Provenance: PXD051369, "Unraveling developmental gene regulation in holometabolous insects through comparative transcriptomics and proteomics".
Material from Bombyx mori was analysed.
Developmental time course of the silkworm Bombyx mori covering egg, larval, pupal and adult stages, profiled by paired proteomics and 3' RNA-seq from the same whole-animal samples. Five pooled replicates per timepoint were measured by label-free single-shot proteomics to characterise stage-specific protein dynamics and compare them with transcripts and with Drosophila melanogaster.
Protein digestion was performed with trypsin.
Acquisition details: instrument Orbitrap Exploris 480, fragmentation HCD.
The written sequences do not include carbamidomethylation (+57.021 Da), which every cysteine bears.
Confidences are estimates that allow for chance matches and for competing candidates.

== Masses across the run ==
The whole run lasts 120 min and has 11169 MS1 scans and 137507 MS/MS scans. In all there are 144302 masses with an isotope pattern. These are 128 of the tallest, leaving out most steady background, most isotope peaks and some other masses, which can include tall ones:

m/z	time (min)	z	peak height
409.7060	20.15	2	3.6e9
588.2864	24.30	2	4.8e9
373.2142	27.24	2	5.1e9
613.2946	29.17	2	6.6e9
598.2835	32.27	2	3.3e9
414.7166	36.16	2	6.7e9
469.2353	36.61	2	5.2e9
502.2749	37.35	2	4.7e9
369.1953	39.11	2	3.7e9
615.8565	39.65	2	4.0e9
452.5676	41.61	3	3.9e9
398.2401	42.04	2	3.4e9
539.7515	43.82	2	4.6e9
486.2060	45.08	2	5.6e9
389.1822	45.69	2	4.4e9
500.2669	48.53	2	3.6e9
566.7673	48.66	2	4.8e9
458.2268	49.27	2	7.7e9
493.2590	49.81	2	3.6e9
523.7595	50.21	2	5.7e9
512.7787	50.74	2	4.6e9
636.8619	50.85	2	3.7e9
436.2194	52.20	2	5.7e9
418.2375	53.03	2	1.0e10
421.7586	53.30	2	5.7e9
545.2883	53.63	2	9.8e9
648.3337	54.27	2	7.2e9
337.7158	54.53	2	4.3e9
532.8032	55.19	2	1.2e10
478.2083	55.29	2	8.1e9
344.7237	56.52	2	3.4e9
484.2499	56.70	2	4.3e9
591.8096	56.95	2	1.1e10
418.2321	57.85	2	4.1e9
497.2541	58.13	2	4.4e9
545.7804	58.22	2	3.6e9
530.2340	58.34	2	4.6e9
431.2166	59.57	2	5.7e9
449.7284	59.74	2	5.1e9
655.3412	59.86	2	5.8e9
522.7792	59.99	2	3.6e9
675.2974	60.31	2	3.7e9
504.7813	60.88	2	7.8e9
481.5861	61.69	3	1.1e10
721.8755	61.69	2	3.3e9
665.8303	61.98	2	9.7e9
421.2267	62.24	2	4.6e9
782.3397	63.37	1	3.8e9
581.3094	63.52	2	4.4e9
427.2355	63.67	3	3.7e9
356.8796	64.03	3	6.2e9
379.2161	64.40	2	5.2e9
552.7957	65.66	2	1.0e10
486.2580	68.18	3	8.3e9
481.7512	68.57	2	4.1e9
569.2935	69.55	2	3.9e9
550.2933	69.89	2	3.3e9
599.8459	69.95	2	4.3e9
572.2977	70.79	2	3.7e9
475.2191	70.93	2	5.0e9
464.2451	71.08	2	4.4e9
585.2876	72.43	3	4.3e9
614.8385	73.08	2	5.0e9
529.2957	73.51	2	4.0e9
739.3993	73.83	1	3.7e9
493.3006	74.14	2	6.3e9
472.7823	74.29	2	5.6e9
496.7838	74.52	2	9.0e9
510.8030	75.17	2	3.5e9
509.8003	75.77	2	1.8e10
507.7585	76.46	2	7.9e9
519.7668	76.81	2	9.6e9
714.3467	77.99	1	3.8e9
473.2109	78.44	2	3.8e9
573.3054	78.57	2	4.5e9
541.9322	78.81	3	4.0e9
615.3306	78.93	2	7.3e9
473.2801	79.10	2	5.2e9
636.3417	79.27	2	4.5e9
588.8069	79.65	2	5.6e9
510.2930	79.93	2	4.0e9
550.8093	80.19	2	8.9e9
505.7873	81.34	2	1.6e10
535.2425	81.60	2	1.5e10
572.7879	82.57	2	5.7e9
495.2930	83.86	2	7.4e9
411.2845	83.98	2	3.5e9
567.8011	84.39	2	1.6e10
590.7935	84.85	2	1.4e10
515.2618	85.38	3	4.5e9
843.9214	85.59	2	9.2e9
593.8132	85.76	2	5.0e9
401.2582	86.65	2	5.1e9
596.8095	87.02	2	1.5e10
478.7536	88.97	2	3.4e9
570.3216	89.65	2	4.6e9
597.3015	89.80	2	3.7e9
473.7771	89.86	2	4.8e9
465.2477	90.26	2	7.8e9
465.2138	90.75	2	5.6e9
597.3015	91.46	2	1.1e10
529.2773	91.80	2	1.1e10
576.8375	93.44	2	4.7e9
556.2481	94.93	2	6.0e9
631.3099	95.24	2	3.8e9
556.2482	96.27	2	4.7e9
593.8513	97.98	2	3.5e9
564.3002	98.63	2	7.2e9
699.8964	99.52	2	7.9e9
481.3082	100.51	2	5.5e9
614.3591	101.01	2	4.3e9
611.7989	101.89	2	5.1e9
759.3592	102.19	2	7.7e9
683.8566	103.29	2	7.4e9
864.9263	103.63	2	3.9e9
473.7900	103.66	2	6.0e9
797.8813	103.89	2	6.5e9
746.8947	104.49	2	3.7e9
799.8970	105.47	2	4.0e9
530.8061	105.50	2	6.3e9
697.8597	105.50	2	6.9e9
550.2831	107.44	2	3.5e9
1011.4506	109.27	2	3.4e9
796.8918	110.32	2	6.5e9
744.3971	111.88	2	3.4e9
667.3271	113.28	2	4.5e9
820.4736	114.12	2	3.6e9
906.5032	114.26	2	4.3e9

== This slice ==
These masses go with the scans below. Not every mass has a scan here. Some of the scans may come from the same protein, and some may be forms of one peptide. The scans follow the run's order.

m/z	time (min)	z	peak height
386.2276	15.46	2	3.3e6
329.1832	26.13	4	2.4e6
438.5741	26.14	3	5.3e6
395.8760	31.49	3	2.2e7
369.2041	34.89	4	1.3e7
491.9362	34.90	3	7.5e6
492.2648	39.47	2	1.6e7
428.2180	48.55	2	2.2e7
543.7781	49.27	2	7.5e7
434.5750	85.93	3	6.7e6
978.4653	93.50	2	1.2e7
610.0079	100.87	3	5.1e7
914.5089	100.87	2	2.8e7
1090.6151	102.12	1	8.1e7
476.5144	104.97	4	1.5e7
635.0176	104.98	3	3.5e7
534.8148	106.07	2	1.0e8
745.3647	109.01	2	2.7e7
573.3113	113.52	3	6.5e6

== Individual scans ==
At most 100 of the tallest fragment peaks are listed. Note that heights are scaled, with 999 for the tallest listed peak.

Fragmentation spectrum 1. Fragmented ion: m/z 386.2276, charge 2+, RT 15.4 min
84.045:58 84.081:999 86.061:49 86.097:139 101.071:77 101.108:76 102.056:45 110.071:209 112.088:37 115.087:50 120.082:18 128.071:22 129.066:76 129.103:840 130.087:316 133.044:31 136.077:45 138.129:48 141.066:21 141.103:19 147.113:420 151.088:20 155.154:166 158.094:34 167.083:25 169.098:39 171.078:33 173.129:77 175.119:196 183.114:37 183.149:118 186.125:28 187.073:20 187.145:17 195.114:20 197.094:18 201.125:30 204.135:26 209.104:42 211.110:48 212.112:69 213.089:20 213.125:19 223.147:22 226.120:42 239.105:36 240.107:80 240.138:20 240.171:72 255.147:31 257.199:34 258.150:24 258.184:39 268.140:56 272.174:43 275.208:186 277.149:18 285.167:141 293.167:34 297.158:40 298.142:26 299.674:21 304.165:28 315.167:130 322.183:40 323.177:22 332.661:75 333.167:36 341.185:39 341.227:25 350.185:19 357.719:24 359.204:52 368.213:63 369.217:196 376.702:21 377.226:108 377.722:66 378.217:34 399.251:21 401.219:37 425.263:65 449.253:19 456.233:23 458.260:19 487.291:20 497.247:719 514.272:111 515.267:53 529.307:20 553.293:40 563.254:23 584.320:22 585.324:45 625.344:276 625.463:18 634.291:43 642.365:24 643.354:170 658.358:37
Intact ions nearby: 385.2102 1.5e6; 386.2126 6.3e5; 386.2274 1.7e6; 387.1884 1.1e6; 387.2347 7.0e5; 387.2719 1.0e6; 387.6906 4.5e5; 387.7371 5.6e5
Top candidate: unidentified

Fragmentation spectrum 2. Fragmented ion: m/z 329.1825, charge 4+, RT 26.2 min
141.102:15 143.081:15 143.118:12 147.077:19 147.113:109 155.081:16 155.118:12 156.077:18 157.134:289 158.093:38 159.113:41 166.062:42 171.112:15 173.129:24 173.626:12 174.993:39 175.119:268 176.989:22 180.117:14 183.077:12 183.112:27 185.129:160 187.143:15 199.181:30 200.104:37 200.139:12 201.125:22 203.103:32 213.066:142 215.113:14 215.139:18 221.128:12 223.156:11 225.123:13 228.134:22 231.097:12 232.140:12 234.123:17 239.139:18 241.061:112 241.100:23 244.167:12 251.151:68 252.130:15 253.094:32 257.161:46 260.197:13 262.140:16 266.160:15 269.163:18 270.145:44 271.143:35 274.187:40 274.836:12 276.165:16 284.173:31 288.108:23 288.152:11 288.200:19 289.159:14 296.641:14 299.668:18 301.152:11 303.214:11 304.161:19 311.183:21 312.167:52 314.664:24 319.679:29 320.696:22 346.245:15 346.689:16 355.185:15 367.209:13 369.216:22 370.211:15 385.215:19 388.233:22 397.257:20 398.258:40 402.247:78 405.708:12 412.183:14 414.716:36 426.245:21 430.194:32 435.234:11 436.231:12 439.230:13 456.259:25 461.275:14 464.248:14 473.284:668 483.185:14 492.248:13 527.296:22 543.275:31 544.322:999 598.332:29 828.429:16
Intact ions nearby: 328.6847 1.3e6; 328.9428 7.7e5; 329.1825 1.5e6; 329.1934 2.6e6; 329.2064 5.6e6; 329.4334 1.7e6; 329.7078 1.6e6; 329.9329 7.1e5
Top candidate: LSSVVTEHDAKK
Conf.: 0.90
Protein: Tyrosine--tRNA ligase (A0A8R2M539)
Ion assignments:
147.113	y1
270.145	b3-H2O
414.716	y7^2
598.332	y5
183.112	b2-H2O
173.129	a2
201.125	b2
369.216	b4-H2O
299.668	y5^2
828.429	y7
355.185	y6-H2O^2
346.245	y3
464.248	y8^2
461.275	y4
173.626	y3^2
405.708	y7-H2O^2
288.152	b3

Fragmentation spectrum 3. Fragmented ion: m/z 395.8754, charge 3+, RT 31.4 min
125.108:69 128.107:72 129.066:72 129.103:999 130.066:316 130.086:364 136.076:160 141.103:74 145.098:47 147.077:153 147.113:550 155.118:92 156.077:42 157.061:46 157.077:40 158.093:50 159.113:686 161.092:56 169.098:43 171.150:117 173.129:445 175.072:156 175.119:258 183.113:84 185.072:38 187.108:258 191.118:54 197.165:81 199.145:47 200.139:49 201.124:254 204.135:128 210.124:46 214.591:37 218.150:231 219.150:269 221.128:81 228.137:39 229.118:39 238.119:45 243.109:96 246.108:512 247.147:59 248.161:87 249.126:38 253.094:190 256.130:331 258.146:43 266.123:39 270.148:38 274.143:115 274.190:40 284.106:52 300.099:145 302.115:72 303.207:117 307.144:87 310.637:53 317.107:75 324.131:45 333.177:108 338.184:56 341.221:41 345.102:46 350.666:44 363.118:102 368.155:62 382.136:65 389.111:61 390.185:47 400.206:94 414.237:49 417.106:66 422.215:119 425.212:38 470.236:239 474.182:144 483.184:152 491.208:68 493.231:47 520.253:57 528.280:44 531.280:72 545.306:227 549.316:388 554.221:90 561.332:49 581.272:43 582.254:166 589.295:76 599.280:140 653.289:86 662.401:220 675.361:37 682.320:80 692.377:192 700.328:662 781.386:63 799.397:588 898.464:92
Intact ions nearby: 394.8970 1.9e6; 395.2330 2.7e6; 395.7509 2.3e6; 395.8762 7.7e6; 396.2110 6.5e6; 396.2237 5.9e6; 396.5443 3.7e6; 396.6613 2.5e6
Compared with scan 2, the neutral mass is about 128.10 Da lighter. The peaks in common include that scan's b2 and y1. Moved by the same mass, divided by the ion's charge: scan 2's y3 to 218.150 (y2 here), y4 to 333.177 (y3 here), y5 to 470.236 (y4 here), y7 to 700.328 (y6 here), y7^2 to 350.666 (y6^2 here).
Top candidate: LSSVVTEHDAK
Conf.: 0.99
Protein: Tyrosine--tRNA ligase (A0A8R2M539)
Ion assignments:
129.103	y1-H2O
700.328	y6
799.397	y7
147.113	y1
173.129	a2
130.086	y1-NH3
256.130	int. SSV-H2O
201.124	b2
470.236	y4
218.150	y2
582.254	y5-NH3
483.184	int. TEHD
599.280	y5
274.143	int. SSV
333.177	y3
400.206	y7^2
898.464	y8
183.113	b2-H2O
682.320	y6-H2O
382.136	int. EHD
781.386	y7-H2O
368.155	int. TEH
520.253	b10^2
200.139	y2-H2O
324.131	int. HDA
350.666	y6^2
581.272	y5-H2O
270.148	b3-H2O

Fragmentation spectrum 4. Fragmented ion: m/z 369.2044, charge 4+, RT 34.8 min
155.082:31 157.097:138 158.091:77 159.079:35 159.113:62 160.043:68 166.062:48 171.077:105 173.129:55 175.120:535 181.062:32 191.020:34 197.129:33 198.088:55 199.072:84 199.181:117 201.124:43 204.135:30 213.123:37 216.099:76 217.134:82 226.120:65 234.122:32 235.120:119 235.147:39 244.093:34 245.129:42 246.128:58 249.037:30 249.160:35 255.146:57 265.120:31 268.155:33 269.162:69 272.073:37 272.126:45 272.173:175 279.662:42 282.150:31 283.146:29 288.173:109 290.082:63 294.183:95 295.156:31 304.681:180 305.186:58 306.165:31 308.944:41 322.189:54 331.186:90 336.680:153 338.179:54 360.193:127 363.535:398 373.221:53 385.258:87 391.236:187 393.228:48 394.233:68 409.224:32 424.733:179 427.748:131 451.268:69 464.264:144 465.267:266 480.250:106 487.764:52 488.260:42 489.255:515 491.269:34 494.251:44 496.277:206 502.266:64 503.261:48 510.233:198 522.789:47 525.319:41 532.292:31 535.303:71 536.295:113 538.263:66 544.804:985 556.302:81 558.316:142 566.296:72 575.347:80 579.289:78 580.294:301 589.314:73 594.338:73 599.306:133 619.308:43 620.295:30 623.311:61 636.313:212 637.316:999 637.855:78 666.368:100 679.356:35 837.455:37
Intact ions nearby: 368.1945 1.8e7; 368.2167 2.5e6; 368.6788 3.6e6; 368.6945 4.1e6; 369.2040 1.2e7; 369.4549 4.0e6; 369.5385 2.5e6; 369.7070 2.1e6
Top candidate: AAGSVPHVRPETPR
Conf.: 0.99
Protein: Cytosolic purine 5'-nucleotidase (A0A8R1WL78)
Ion assignments:
544.804	y9^2
175.120	y1
363.535	y9^3
496.277	y8^2
272.173	y2
427.748	y7^2
360.193	b8^2
536.295	y9-NH3^2
666.368	y12^2
331.186	y8^3
637.855	y11^2
158.091	y1-NH3
216.099	int. AGS
594.338	y10^2
502.266	y4
255.146	y2-NH3
198.088	int. AGS-H2O
373.221	y3
487.764	y8-NH3^2
837.455	y7-NH3
Likely interfering peptide: VGDAAFR (2+), giving b2 157.097, b3 272.126, y2 322.189, y3 393.228, y4 464.264, y5 579.289, y6 636.313

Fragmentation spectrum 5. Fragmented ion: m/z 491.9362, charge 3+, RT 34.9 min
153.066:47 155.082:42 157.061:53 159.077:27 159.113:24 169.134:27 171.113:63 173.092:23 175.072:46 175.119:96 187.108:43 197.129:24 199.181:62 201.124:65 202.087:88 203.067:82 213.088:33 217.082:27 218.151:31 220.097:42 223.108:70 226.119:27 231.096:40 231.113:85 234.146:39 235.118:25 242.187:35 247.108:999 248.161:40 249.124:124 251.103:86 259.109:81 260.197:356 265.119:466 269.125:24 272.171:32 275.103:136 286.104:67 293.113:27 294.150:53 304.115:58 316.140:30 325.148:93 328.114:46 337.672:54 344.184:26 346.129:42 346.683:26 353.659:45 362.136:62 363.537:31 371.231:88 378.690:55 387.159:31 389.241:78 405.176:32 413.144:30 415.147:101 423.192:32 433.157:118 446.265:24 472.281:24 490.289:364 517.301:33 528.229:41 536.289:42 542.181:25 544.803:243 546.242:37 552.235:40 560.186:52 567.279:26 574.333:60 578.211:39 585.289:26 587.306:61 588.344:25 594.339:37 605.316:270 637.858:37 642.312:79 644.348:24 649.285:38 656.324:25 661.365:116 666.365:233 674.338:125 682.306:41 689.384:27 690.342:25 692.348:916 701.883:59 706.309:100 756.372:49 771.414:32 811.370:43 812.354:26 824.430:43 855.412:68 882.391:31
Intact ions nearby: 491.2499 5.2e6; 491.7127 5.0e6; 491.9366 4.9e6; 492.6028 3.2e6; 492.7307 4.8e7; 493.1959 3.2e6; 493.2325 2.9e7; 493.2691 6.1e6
Same neutral mass as scan 4, at another charge and at about the same time. The peaks in common include scan 4's y1, y2, y9^2, y10^2, y11^2 and y12^2.
Top candidate: AAGSVPHVRPETPR
Conf.: 0.90
Protein: Cytosolic purine 5'-nucleotidase (A0A8R1WL78)
Ion assignments:
544.803	y9^2
666.365	y12^2
175.119	y1
701.883	y13^2
536.289	y9-NH3^2
594.339	y10^2
637.858	y11^2
272.171	y2
269.125	b4-H2O
Likely interfering peptide: EYSDTELK (2+), giving y2 260.197, b2 293.113, y3 389.241, y4 490.289, y5 605.316, y6 692.348, y7 855.412

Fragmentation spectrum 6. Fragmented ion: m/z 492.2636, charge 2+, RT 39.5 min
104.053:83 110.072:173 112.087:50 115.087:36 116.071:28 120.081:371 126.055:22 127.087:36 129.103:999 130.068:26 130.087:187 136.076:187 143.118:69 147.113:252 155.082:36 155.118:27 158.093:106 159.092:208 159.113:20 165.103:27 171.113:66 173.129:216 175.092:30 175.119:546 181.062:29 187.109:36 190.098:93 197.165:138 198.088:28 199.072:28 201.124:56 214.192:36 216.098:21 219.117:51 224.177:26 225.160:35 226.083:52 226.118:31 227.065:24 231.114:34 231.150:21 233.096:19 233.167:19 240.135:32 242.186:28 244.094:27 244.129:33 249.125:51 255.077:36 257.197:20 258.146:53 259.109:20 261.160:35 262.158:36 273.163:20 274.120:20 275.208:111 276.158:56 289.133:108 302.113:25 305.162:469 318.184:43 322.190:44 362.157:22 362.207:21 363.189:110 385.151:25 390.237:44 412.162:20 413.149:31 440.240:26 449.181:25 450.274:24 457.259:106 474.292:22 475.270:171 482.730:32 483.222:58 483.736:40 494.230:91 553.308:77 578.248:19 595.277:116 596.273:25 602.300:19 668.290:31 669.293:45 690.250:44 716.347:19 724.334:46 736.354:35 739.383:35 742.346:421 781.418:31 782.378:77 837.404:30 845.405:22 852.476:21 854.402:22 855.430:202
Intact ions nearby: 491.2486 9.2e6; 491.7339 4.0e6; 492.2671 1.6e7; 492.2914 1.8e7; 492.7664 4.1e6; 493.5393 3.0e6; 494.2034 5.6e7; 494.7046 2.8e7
Top candidate: KIFTMSEK
Conf.: 0.99
Protein: Tyrosine--tRNA ligase (A0A8R2M539)
Ion assignments:
129.103	y1-H2O
742.346	y6
120.081	immonium F
147.113	y1
855.430	y7
130.087	y1-NH3
595.277	y5
363.189	y3
289.133	y5-H2O^2
494.230	y4
104.053	immonium M
276.158	y2
258.146	y2-H2O
724.334	y6-H2O
214.192	a2
225.160	b2-NH3
242.186	b2
224.177	b2-H2O
362.207	int. IFT
578.248	y5-NH3

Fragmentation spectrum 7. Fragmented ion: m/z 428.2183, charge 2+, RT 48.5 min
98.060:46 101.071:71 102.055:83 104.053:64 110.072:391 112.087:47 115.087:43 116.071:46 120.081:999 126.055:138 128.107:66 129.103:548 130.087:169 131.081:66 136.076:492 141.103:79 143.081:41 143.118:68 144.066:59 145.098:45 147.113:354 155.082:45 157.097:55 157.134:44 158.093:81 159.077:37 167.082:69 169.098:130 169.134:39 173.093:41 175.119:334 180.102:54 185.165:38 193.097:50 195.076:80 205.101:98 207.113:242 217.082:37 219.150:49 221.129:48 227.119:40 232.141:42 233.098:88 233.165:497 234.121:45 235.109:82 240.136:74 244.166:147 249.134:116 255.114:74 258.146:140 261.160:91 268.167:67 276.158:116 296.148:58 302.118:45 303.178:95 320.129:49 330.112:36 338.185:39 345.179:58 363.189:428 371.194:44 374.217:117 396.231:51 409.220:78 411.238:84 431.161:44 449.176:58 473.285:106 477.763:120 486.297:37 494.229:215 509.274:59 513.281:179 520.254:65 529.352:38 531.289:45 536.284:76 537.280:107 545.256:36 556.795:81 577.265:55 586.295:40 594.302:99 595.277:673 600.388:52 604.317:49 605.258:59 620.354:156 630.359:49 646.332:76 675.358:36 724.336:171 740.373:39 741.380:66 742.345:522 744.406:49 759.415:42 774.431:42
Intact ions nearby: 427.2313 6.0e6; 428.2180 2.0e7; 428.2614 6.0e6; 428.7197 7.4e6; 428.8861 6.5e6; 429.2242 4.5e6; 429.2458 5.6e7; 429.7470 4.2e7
Compared with scan 6, this peptide measures about 128.09 Da lighter. The peaks in common include scan 6's y1, y2, y3, y4, y5 and y6.
Top candidate: IFTMSEK
Conf.: 0.99
Protein: Tyrosine--tRNA ligase (A0A8R2M539)
Ion assignments:
120.081	immonium F
595.277	y5
129.103	y1-H2O
742.345	y6
233.165	a2
363.189	y3
147.113	y1
494.229	y4
724.336	y6-H2O
130.087	y1-NH3
258.146	y2-H2O
276.158	y2
261.160	b2
102.055	immonium E
104.053	immonium M
345.179	y3-H2O
577.265	y5-H2O
320.129	int. TMS
302.118	int. TMS-H2O

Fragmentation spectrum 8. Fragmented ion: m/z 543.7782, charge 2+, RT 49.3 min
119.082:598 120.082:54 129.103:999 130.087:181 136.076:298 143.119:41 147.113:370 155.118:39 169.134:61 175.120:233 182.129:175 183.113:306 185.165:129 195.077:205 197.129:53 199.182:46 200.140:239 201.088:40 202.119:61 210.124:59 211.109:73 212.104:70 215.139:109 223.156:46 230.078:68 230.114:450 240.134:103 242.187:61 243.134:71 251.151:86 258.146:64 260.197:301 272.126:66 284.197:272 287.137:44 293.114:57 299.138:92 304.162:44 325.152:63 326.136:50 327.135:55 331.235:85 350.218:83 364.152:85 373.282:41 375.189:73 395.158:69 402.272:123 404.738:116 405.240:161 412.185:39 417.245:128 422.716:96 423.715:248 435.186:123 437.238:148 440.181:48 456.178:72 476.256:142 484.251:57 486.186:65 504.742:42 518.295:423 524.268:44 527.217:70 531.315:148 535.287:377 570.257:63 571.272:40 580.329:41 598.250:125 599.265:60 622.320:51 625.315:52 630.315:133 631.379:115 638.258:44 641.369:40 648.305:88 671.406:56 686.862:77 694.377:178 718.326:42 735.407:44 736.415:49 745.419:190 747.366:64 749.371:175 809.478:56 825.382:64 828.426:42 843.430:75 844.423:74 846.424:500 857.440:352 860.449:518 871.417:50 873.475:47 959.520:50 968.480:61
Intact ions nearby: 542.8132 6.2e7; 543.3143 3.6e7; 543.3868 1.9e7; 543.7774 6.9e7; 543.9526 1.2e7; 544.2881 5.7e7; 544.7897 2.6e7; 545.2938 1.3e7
Top candidate: TQYYEAAIK
Conf.: 0.99
Protein: Tyrosine--tRNA ligase (A0A8R2M539)
Ion assignments:
129.103	y1-H2O
230.114	b2
147.113	y1
857.440	y7
260.197	y2
136.076	immonium Y
130.087	y1-NH3
694.377	y6
531.315	y5
435.186	int. YEAA
402.272	y4
364.152	int. YEA
331.235	y3
456.178	int. YYE
212.104	b2-H2O
527.217	int. YYEA
272.126	int. EAA
202.119	a2
242.187	y2-H2O
968.480	y8-NH3
484.251	y8-H2O^2

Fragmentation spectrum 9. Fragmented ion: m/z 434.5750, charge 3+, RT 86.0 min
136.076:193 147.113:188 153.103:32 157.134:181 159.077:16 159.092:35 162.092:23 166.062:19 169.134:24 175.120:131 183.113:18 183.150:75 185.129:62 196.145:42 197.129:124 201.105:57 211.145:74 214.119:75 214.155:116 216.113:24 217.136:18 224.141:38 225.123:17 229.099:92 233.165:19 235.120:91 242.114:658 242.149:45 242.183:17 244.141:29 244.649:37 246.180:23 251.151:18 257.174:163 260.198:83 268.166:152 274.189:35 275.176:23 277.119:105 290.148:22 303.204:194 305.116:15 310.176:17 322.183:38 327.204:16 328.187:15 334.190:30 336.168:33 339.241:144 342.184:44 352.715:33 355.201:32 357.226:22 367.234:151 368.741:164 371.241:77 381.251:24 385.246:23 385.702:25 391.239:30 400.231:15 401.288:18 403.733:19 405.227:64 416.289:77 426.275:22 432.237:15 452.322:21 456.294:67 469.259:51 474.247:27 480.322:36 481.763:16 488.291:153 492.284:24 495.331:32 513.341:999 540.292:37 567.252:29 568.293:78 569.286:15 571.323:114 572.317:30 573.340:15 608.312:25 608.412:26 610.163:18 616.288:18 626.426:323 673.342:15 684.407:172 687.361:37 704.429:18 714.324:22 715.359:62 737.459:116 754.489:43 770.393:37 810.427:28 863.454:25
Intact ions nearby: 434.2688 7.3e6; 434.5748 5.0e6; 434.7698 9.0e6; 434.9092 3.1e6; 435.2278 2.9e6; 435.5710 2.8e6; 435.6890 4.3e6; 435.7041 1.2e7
Top candidate: PHVAYFVPMLK
Conf.: 0.90
Protein: Tyrosine--tRNA ligase (A0A8R2M539)
Ion assignments:
136.076	immonium Y
147.113	y1
488.291	y4
235.120	b2
260.198	y2
568.293	b5
405.227	b4
715.359	b6
244.649	y4^2
687.361	a6
540.292	a5
334.190	b3
391.239	y3

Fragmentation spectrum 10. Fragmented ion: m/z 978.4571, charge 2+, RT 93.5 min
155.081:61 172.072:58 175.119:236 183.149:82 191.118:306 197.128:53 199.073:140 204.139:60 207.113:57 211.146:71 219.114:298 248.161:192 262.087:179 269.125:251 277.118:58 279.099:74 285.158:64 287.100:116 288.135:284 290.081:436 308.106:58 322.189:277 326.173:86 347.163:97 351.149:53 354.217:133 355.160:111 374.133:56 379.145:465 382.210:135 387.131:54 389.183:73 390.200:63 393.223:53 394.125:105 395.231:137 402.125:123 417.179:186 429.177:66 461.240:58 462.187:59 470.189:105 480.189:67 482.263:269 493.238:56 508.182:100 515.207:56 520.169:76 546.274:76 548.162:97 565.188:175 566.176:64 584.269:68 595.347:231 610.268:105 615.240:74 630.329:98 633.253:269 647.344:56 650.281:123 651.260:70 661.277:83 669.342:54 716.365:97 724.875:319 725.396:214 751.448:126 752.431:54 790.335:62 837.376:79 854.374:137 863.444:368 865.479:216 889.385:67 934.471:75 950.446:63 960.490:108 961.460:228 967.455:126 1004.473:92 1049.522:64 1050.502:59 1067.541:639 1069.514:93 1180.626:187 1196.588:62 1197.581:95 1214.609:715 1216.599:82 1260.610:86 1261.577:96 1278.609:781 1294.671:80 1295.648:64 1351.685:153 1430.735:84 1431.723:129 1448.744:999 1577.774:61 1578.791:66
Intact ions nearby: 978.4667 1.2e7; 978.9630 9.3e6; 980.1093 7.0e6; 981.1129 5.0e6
Top candidate: AFCEPGNISDNGVLSFTK
Conf.: 0.90
Protein: Tyrosine--tRNA ligase (A0A8R2M539)
Ion assignments:
1448.744	y14
1067.541	y10
379.145	b3
724.875	y14^2
191.118	a2
219.114	b2
482.263	y4
269.125	int. PGN
595.347	y5
865.479	y8
248.161	y2
1180.626	y11
1351.685	y13
395.231	y3
382.210	int. PGNI
1431.723	y14-NH3
287.100	int. DNG
716.365	y14-NH3^2
1430.735	y14-H2O
1294.671	y12
584.269	int. PGNISD
889.385	b8
1578.791	y15 isotope
1049.522	y10-H2O
285.158	int. GNI
1577.774	y15
374.133	int. SDNG
351.149	a3

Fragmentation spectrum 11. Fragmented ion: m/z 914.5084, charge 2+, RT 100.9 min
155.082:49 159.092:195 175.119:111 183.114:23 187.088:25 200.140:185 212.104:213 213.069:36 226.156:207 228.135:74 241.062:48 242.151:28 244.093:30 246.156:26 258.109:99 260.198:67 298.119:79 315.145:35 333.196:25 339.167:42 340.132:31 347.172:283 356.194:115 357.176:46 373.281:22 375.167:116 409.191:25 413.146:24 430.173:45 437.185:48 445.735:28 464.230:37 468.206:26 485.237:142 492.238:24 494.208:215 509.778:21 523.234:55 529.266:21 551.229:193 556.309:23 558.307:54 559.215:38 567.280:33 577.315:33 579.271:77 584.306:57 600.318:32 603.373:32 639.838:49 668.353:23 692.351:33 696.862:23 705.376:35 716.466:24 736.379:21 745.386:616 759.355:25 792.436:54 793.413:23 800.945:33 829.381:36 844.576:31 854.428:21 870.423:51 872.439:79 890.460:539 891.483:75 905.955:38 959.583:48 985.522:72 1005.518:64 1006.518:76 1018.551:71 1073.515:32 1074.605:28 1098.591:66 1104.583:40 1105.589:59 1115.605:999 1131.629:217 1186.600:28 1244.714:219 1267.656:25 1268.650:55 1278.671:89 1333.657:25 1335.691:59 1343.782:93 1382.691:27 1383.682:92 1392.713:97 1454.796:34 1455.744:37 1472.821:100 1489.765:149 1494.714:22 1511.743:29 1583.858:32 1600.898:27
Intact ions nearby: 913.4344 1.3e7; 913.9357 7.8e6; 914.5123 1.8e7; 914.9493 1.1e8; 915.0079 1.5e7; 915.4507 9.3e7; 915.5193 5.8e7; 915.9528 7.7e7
Top candidate: NLQEVLGDDKLTEILK
Conf.: 0.99
Protein: Tyrosine--tRNA ligase (A0A8R2M539)
Ion assignments:
1244.714	y11
1131.629	y10
200.140	a2
485.237	b4
356.194	b3
1472.821	y13
1343.782	y12
228.135	b2
260.198	y2
584.306	b5
792.436	y14-NH3^2
959.583	y8
357.176	int. QEV
339.167	b3-NH3
1455.744	b13
800.945	y14^2
567.280	b5-NH3
603.373	y5
1583.858	y14-NH3
1074.605	y9
1600.898	y14
468.206	b4-NH3
556.309	a5
373.281	y3

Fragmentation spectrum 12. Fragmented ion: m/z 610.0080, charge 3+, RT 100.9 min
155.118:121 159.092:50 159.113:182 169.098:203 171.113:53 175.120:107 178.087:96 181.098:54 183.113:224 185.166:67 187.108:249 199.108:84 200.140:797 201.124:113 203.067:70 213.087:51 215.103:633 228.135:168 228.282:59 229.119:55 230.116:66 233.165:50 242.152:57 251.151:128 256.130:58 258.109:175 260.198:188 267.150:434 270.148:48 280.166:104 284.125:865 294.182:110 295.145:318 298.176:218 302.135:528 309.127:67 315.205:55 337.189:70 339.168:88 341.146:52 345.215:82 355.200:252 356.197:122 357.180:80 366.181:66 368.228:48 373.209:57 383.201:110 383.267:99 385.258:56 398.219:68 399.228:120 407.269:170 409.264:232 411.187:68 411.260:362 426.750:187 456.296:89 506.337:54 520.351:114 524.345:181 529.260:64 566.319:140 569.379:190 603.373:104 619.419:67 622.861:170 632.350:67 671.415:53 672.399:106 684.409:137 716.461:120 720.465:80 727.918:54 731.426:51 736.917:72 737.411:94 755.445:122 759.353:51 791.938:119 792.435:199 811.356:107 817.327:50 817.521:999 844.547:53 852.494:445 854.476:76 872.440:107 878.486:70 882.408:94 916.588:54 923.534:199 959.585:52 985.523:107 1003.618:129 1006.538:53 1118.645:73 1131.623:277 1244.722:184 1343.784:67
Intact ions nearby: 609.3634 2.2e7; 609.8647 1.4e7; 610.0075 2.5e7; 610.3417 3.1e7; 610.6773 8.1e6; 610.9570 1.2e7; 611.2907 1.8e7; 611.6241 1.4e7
The same neutral mass as scan 11, in a different charge state and at about the same time. Shared peaks include scan 11's b2, b3, y2, y5, y8, y10, y11 and y12.
Top candidate: NLQEVLGDDKLTEILK
Conf.: 0.99
Protein: Tyrosine--tRNA ligase (A0A8R2M539)
Ion assignments:
200.140	a2
1131.623	y10
792.435	y14-NH3^2
260.198	y2
1244.722	y11
622.861	y11^2
228.135	b2
566.319	y10^2
356.197	b3
716.461	y6
399.228	int. EVLG
791.938	y14-H2O^2
672.399	y12^2
603.373	y5
339.168	b3-NH3
357.180	int. QEV
736.917	y13^2
1343.784	y12
727.918	y13-H2O^2
844.547	y7
959.585	y8
Likely interfering peptide: VDSVPTVILFK (2+), giving b2 215.103, y2 294.182, b3 302.135, y3 407.269, y4 520.351, y5 619.419, y6 720.465, y7 817.521, y8 916.588, y9 1003.618, y10 1118.645

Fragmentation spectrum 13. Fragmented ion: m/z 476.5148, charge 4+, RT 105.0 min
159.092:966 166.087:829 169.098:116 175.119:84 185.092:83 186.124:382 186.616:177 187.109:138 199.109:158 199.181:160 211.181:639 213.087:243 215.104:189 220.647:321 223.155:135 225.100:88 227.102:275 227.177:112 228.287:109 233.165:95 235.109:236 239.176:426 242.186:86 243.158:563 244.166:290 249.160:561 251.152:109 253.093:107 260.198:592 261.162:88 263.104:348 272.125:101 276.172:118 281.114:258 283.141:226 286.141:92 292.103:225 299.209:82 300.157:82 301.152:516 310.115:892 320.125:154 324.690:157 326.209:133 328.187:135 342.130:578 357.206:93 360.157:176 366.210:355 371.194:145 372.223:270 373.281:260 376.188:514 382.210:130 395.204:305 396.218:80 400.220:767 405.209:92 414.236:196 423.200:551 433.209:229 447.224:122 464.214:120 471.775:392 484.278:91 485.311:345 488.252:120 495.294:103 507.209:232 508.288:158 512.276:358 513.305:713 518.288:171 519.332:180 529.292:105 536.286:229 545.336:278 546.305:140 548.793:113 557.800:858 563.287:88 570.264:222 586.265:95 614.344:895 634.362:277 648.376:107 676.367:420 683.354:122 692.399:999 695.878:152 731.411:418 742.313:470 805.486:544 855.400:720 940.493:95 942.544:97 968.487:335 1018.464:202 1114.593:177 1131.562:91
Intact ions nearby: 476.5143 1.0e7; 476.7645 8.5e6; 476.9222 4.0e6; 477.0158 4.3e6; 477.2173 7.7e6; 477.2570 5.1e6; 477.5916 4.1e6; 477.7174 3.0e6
Top candidate: GKDVLYIGDHIFGDILK
Conf.: 0.99
Protein: Cytosolic purine 5'-nucleotidase (A0A8R1WL78)
Ion assignments:
692.399	y6
614.344	y11^2
310.115	int. GDH
557.800	y10^2
400.220	b4
513.305	b5
260.198	y2
423.200	int. IGDH
805.486	y7
301.152	b3
676.367	b6
471.775	y8^2
186.124	b2
485.311	a5
545.336	y5
372.223	a4
373.281	y3
433.209	int. IFGD
283.141	b3-H2O
1114.593	y10
320.125	int. FGD
695.878	y12^2
328.187	int. DVL
382.210	b4-H2O
169.098	b2-NH3
548.793	y10-H2O^2
648.376	a6
529.292	y9^2
495.294	b5-H2O
942.544	y8
286.141	int. IGD
242.186	y2-H2O

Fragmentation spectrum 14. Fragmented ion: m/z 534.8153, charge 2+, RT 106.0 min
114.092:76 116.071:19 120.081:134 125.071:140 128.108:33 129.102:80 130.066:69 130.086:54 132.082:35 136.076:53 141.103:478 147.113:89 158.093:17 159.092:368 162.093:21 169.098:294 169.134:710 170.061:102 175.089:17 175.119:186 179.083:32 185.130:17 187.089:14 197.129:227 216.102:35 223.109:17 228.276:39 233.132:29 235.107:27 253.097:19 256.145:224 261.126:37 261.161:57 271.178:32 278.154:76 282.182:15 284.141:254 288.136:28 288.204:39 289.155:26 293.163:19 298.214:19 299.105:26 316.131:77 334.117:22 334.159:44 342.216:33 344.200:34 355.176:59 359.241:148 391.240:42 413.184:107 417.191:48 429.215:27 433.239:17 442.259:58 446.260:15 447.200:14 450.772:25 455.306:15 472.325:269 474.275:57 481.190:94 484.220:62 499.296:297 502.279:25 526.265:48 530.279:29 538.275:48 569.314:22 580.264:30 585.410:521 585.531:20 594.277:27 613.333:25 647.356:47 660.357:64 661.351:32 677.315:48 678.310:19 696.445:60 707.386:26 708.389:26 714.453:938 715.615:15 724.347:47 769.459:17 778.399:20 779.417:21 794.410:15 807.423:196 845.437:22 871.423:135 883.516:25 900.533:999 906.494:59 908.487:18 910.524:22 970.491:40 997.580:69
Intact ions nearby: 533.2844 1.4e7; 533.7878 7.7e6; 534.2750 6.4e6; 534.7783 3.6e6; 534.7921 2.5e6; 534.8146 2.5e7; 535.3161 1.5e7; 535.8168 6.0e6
Top candidate: APWELLALR
Conf.: 0.99
Protein: Tyrosine--tRNA ligase (A0A8R2M539)
Ion assignments:
900.533	y7
714.453	y6
585.410	y5
141.103	a2
159.092	immonium W
499.296	y8^2
169.098	b2
472.325	y4
284.141	int. PW
256.145	int. PW-CO
175.119	y1
359.241	y3
413.184	int. PWE
316.131	int. WE
997.580	y8
484.220	b4
696.445	y6-H2O
355.176	b3
442.259	y7-NH3^2
526.265	int. PWEL
288.204	y2
342.216	y3-NH3
271.178	y2-NH3
288.136	int. WE-CO
429.215	int. WEL
450.772	y7^2
298.214	int. LLA
158.093	y1-NH3
185.130	int. LA

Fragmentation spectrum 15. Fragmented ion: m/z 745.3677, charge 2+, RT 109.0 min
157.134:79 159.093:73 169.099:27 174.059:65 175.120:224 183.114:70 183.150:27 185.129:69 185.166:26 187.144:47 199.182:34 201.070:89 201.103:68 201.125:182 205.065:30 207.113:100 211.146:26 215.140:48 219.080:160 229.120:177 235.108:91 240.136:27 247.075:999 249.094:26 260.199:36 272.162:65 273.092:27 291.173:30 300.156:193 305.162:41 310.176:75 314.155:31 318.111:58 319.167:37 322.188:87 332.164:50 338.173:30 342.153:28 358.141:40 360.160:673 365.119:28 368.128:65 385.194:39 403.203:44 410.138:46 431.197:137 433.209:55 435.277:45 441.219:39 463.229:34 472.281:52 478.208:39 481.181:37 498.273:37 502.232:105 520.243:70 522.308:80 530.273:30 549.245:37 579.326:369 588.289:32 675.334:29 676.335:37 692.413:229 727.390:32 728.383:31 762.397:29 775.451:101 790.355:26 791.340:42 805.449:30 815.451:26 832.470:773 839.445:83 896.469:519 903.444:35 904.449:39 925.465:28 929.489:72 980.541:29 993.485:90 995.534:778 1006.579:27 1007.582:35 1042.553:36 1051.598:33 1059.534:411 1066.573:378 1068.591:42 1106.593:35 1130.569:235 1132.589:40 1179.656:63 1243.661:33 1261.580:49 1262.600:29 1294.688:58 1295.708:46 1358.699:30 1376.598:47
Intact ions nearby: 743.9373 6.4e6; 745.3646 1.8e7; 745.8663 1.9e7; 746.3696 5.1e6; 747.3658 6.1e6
Top candidate: MDLAYGM[Oxidation]LGSLFR
Conf.: 0.90
Protein: Cytosolic purine 5'-nucleotidase (A0A8R1WL78)
Ion assignments:
247.075	b2
995.534	y9-CH4SO
832.470	y8-CH4SO
360.160	b3
896.469	y8
1059.534	y9
1066.573	y10-CH4SO
579.326	y5
1130.569	y10
692.413	y6
175.120	y1
300.156	int. DLA
201.125	int. SL
229.120	int. DL
219.080	a2
431.197	b4
775.451	y7-CH4SO
207.113	int. AY-CO
235.108	int. AY
322.188	y2
839.445	y7
522.308	y4
157.134	int. LA-CO
183.114	int. SL-H2O
185.129	int. LA
368.128	int. YGM[Oxidation]
1179.656	y11-CH4SO
1294.688	y12-CH4SO
332.164	a3
435.277	y3
403.203	a4
305.162	y2-NH3
498.273	y9-CH4SO^2
1243.661	y11
205.065	int. GM[Oxidation]
530.273	y9^2
342.153	b3-H2O

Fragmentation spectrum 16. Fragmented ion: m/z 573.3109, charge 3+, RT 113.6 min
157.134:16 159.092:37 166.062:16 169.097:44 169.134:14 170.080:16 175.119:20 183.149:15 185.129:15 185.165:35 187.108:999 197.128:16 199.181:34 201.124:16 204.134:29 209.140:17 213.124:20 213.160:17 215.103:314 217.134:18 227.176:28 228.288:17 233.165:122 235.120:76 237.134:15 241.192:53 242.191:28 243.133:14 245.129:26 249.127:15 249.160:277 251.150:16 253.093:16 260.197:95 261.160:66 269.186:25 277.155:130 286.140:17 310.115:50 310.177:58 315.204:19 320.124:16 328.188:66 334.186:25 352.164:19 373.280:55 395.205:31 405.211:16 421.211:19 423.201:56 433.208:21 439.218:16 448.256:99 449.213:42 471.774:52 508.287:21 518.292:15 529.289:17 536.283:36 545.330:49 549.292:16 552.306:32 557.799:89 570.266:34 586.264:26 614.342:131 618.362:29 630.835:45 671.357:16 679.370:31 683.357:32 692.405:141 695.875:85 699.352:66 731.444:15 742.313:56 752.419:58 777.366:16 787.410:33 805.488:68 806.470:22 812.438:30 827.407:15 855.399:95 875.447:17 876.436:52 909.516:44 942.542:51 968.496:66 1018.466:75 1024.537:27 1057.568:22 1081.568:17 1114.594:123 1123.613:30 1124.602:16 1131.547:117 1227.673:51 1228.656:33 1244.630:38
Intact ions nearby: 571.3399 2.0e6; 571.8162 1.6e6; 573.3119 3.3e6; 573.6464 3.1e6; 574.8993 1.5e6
Against scan 13, this peptide measures about 185.12 Da lighter. Shared peaks include that scan's y7, y8, y8^2, y9^2, y10, y10^2, y11^2 and y12^2. Shifted by that mass: scan 13's b4 to 215.103 (b2 here), b5 to 328.188 (b3 here).
Top candidate: DVLYIGDHIFGDILK
Conf.: 0.99
Protein: Cytosolic purine 5'-nucleotidase (A0A8R1WL78)
Ion assignments:
187.108	a2
215.103	b2
249.160	int. LY-CO
692.405	y6
614.342	y11^2
277.155	int. LY
1114.594	y10
233.165	int. IF-CO
260.197	y2
557.799	y10^2
695.875	y12^2
805.488	y7
261.160	int. IF
328.188	b3
310.177	b3-H2O
752.419	y13^2
423.201	int. IGDH
373.280	y3
471.774	y8^2
1227.673	y11
942.542	y8
310.115	int. GDH
545.330	y5
185.165	int. VL-CO
199.181	int. IL-CO
227.176	int. IL
1057.568	y9
433.208	int. IFGD
529.289	y9^2
213.160	int. VL
286.140	int. IGD
253.093	int. DH
251.150	int. HI
320.124	int. FGD
549.292	y10-NH3^2

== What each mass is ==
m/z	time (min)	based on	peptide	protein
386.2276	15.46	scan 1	unknown	-
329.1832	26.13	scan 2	LSSVVTEHDAKK	Tyrosine--tRNA ligase (A0A8R2M539)
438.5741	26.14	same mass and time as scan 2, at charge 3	LSSVVTEHDAKK	Tyrosine--tRNA ligase (A0A8R2M539)
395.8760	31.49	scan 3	LSSVVTEHDAK	Tyrosine--tRNA ligase (A0A8R2M539)
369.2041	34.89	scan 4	AAGSVPHVRPETPR	Cytosolic purine 5'-nucleotidase (A0A8R1WL78)
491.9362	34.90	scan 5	AAGSVPHVRPETPR	Cytosolic purine 5'-nucleotidase (A0A8R1WL78)
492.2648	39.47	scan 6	KIFTMSEK	Tyrosine--tRNA ligase (A0A8R2M539)
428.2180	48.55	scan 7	IFTMSEK	Tyrosine--tRNA ligase (A0A8R2M539)
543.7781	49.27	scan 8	TQYYEAAIK	Tyrosine--tRNA ligase (A0A8R2M539)
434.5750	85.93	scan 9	PHVAYFVPMLK	Tyrosine--tRNA ligase (A0A8R2M539)
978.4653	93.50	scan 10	AFCEPGNISDNGVLSFTK	Tyrosine--tRNA ligase (A0A8R2M539)
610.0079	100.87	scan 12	NLQEVLGDDKLTEILK	Tyrosine--tRNA ligase (A0A8R2M539)
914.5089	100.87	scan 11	NLQEVLGDDKLTEILK	Tyrosine--tRNA ligase (A0A8R2M539)
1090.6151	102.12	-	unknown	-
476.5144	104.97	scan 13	GKDVLYIGDHIFGDILK	Cytosolic purine 5'-nucleotidase (A0A8R1WL78)
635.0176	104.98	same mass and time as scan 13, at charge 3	GKDVLYIGDHIFGDILK	Cytosolic purine 5'-nucleotidase (A0A8R1WL78)
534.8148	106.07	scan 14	APWELLALR	Tyrosine--tRNA ligase (A0A8R2M539)
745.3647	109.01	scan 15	MDLAYGM[Oxidation]LGSLFR	Cytosolic purine 5'-nucleotidase (A0A8R1WL78)
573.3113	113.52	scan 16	DVLYIGDHIFGDILK	Cytosolic purine 5'-nucleotidase (A0A8R1WL78)

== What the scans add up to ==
- Scans 2, 3, 6, 7, 8, 9, 10, 11, 12 and 14: 9 peptides of Tyrosine--tRNA ligase (A0A8R2M539). These scans cover residues 14-29, 45-55, 82-99, 133-144, 187-194 and 245-262 of its 524 residues.
- Scans 4, 5, 13, 15 and 16: 4 peptides of Cytosolic purine 5'-nucleotidase (A0A8R1WL78). These scans cover residues 400-416, 487-499 and 598-611 of its 634 residues.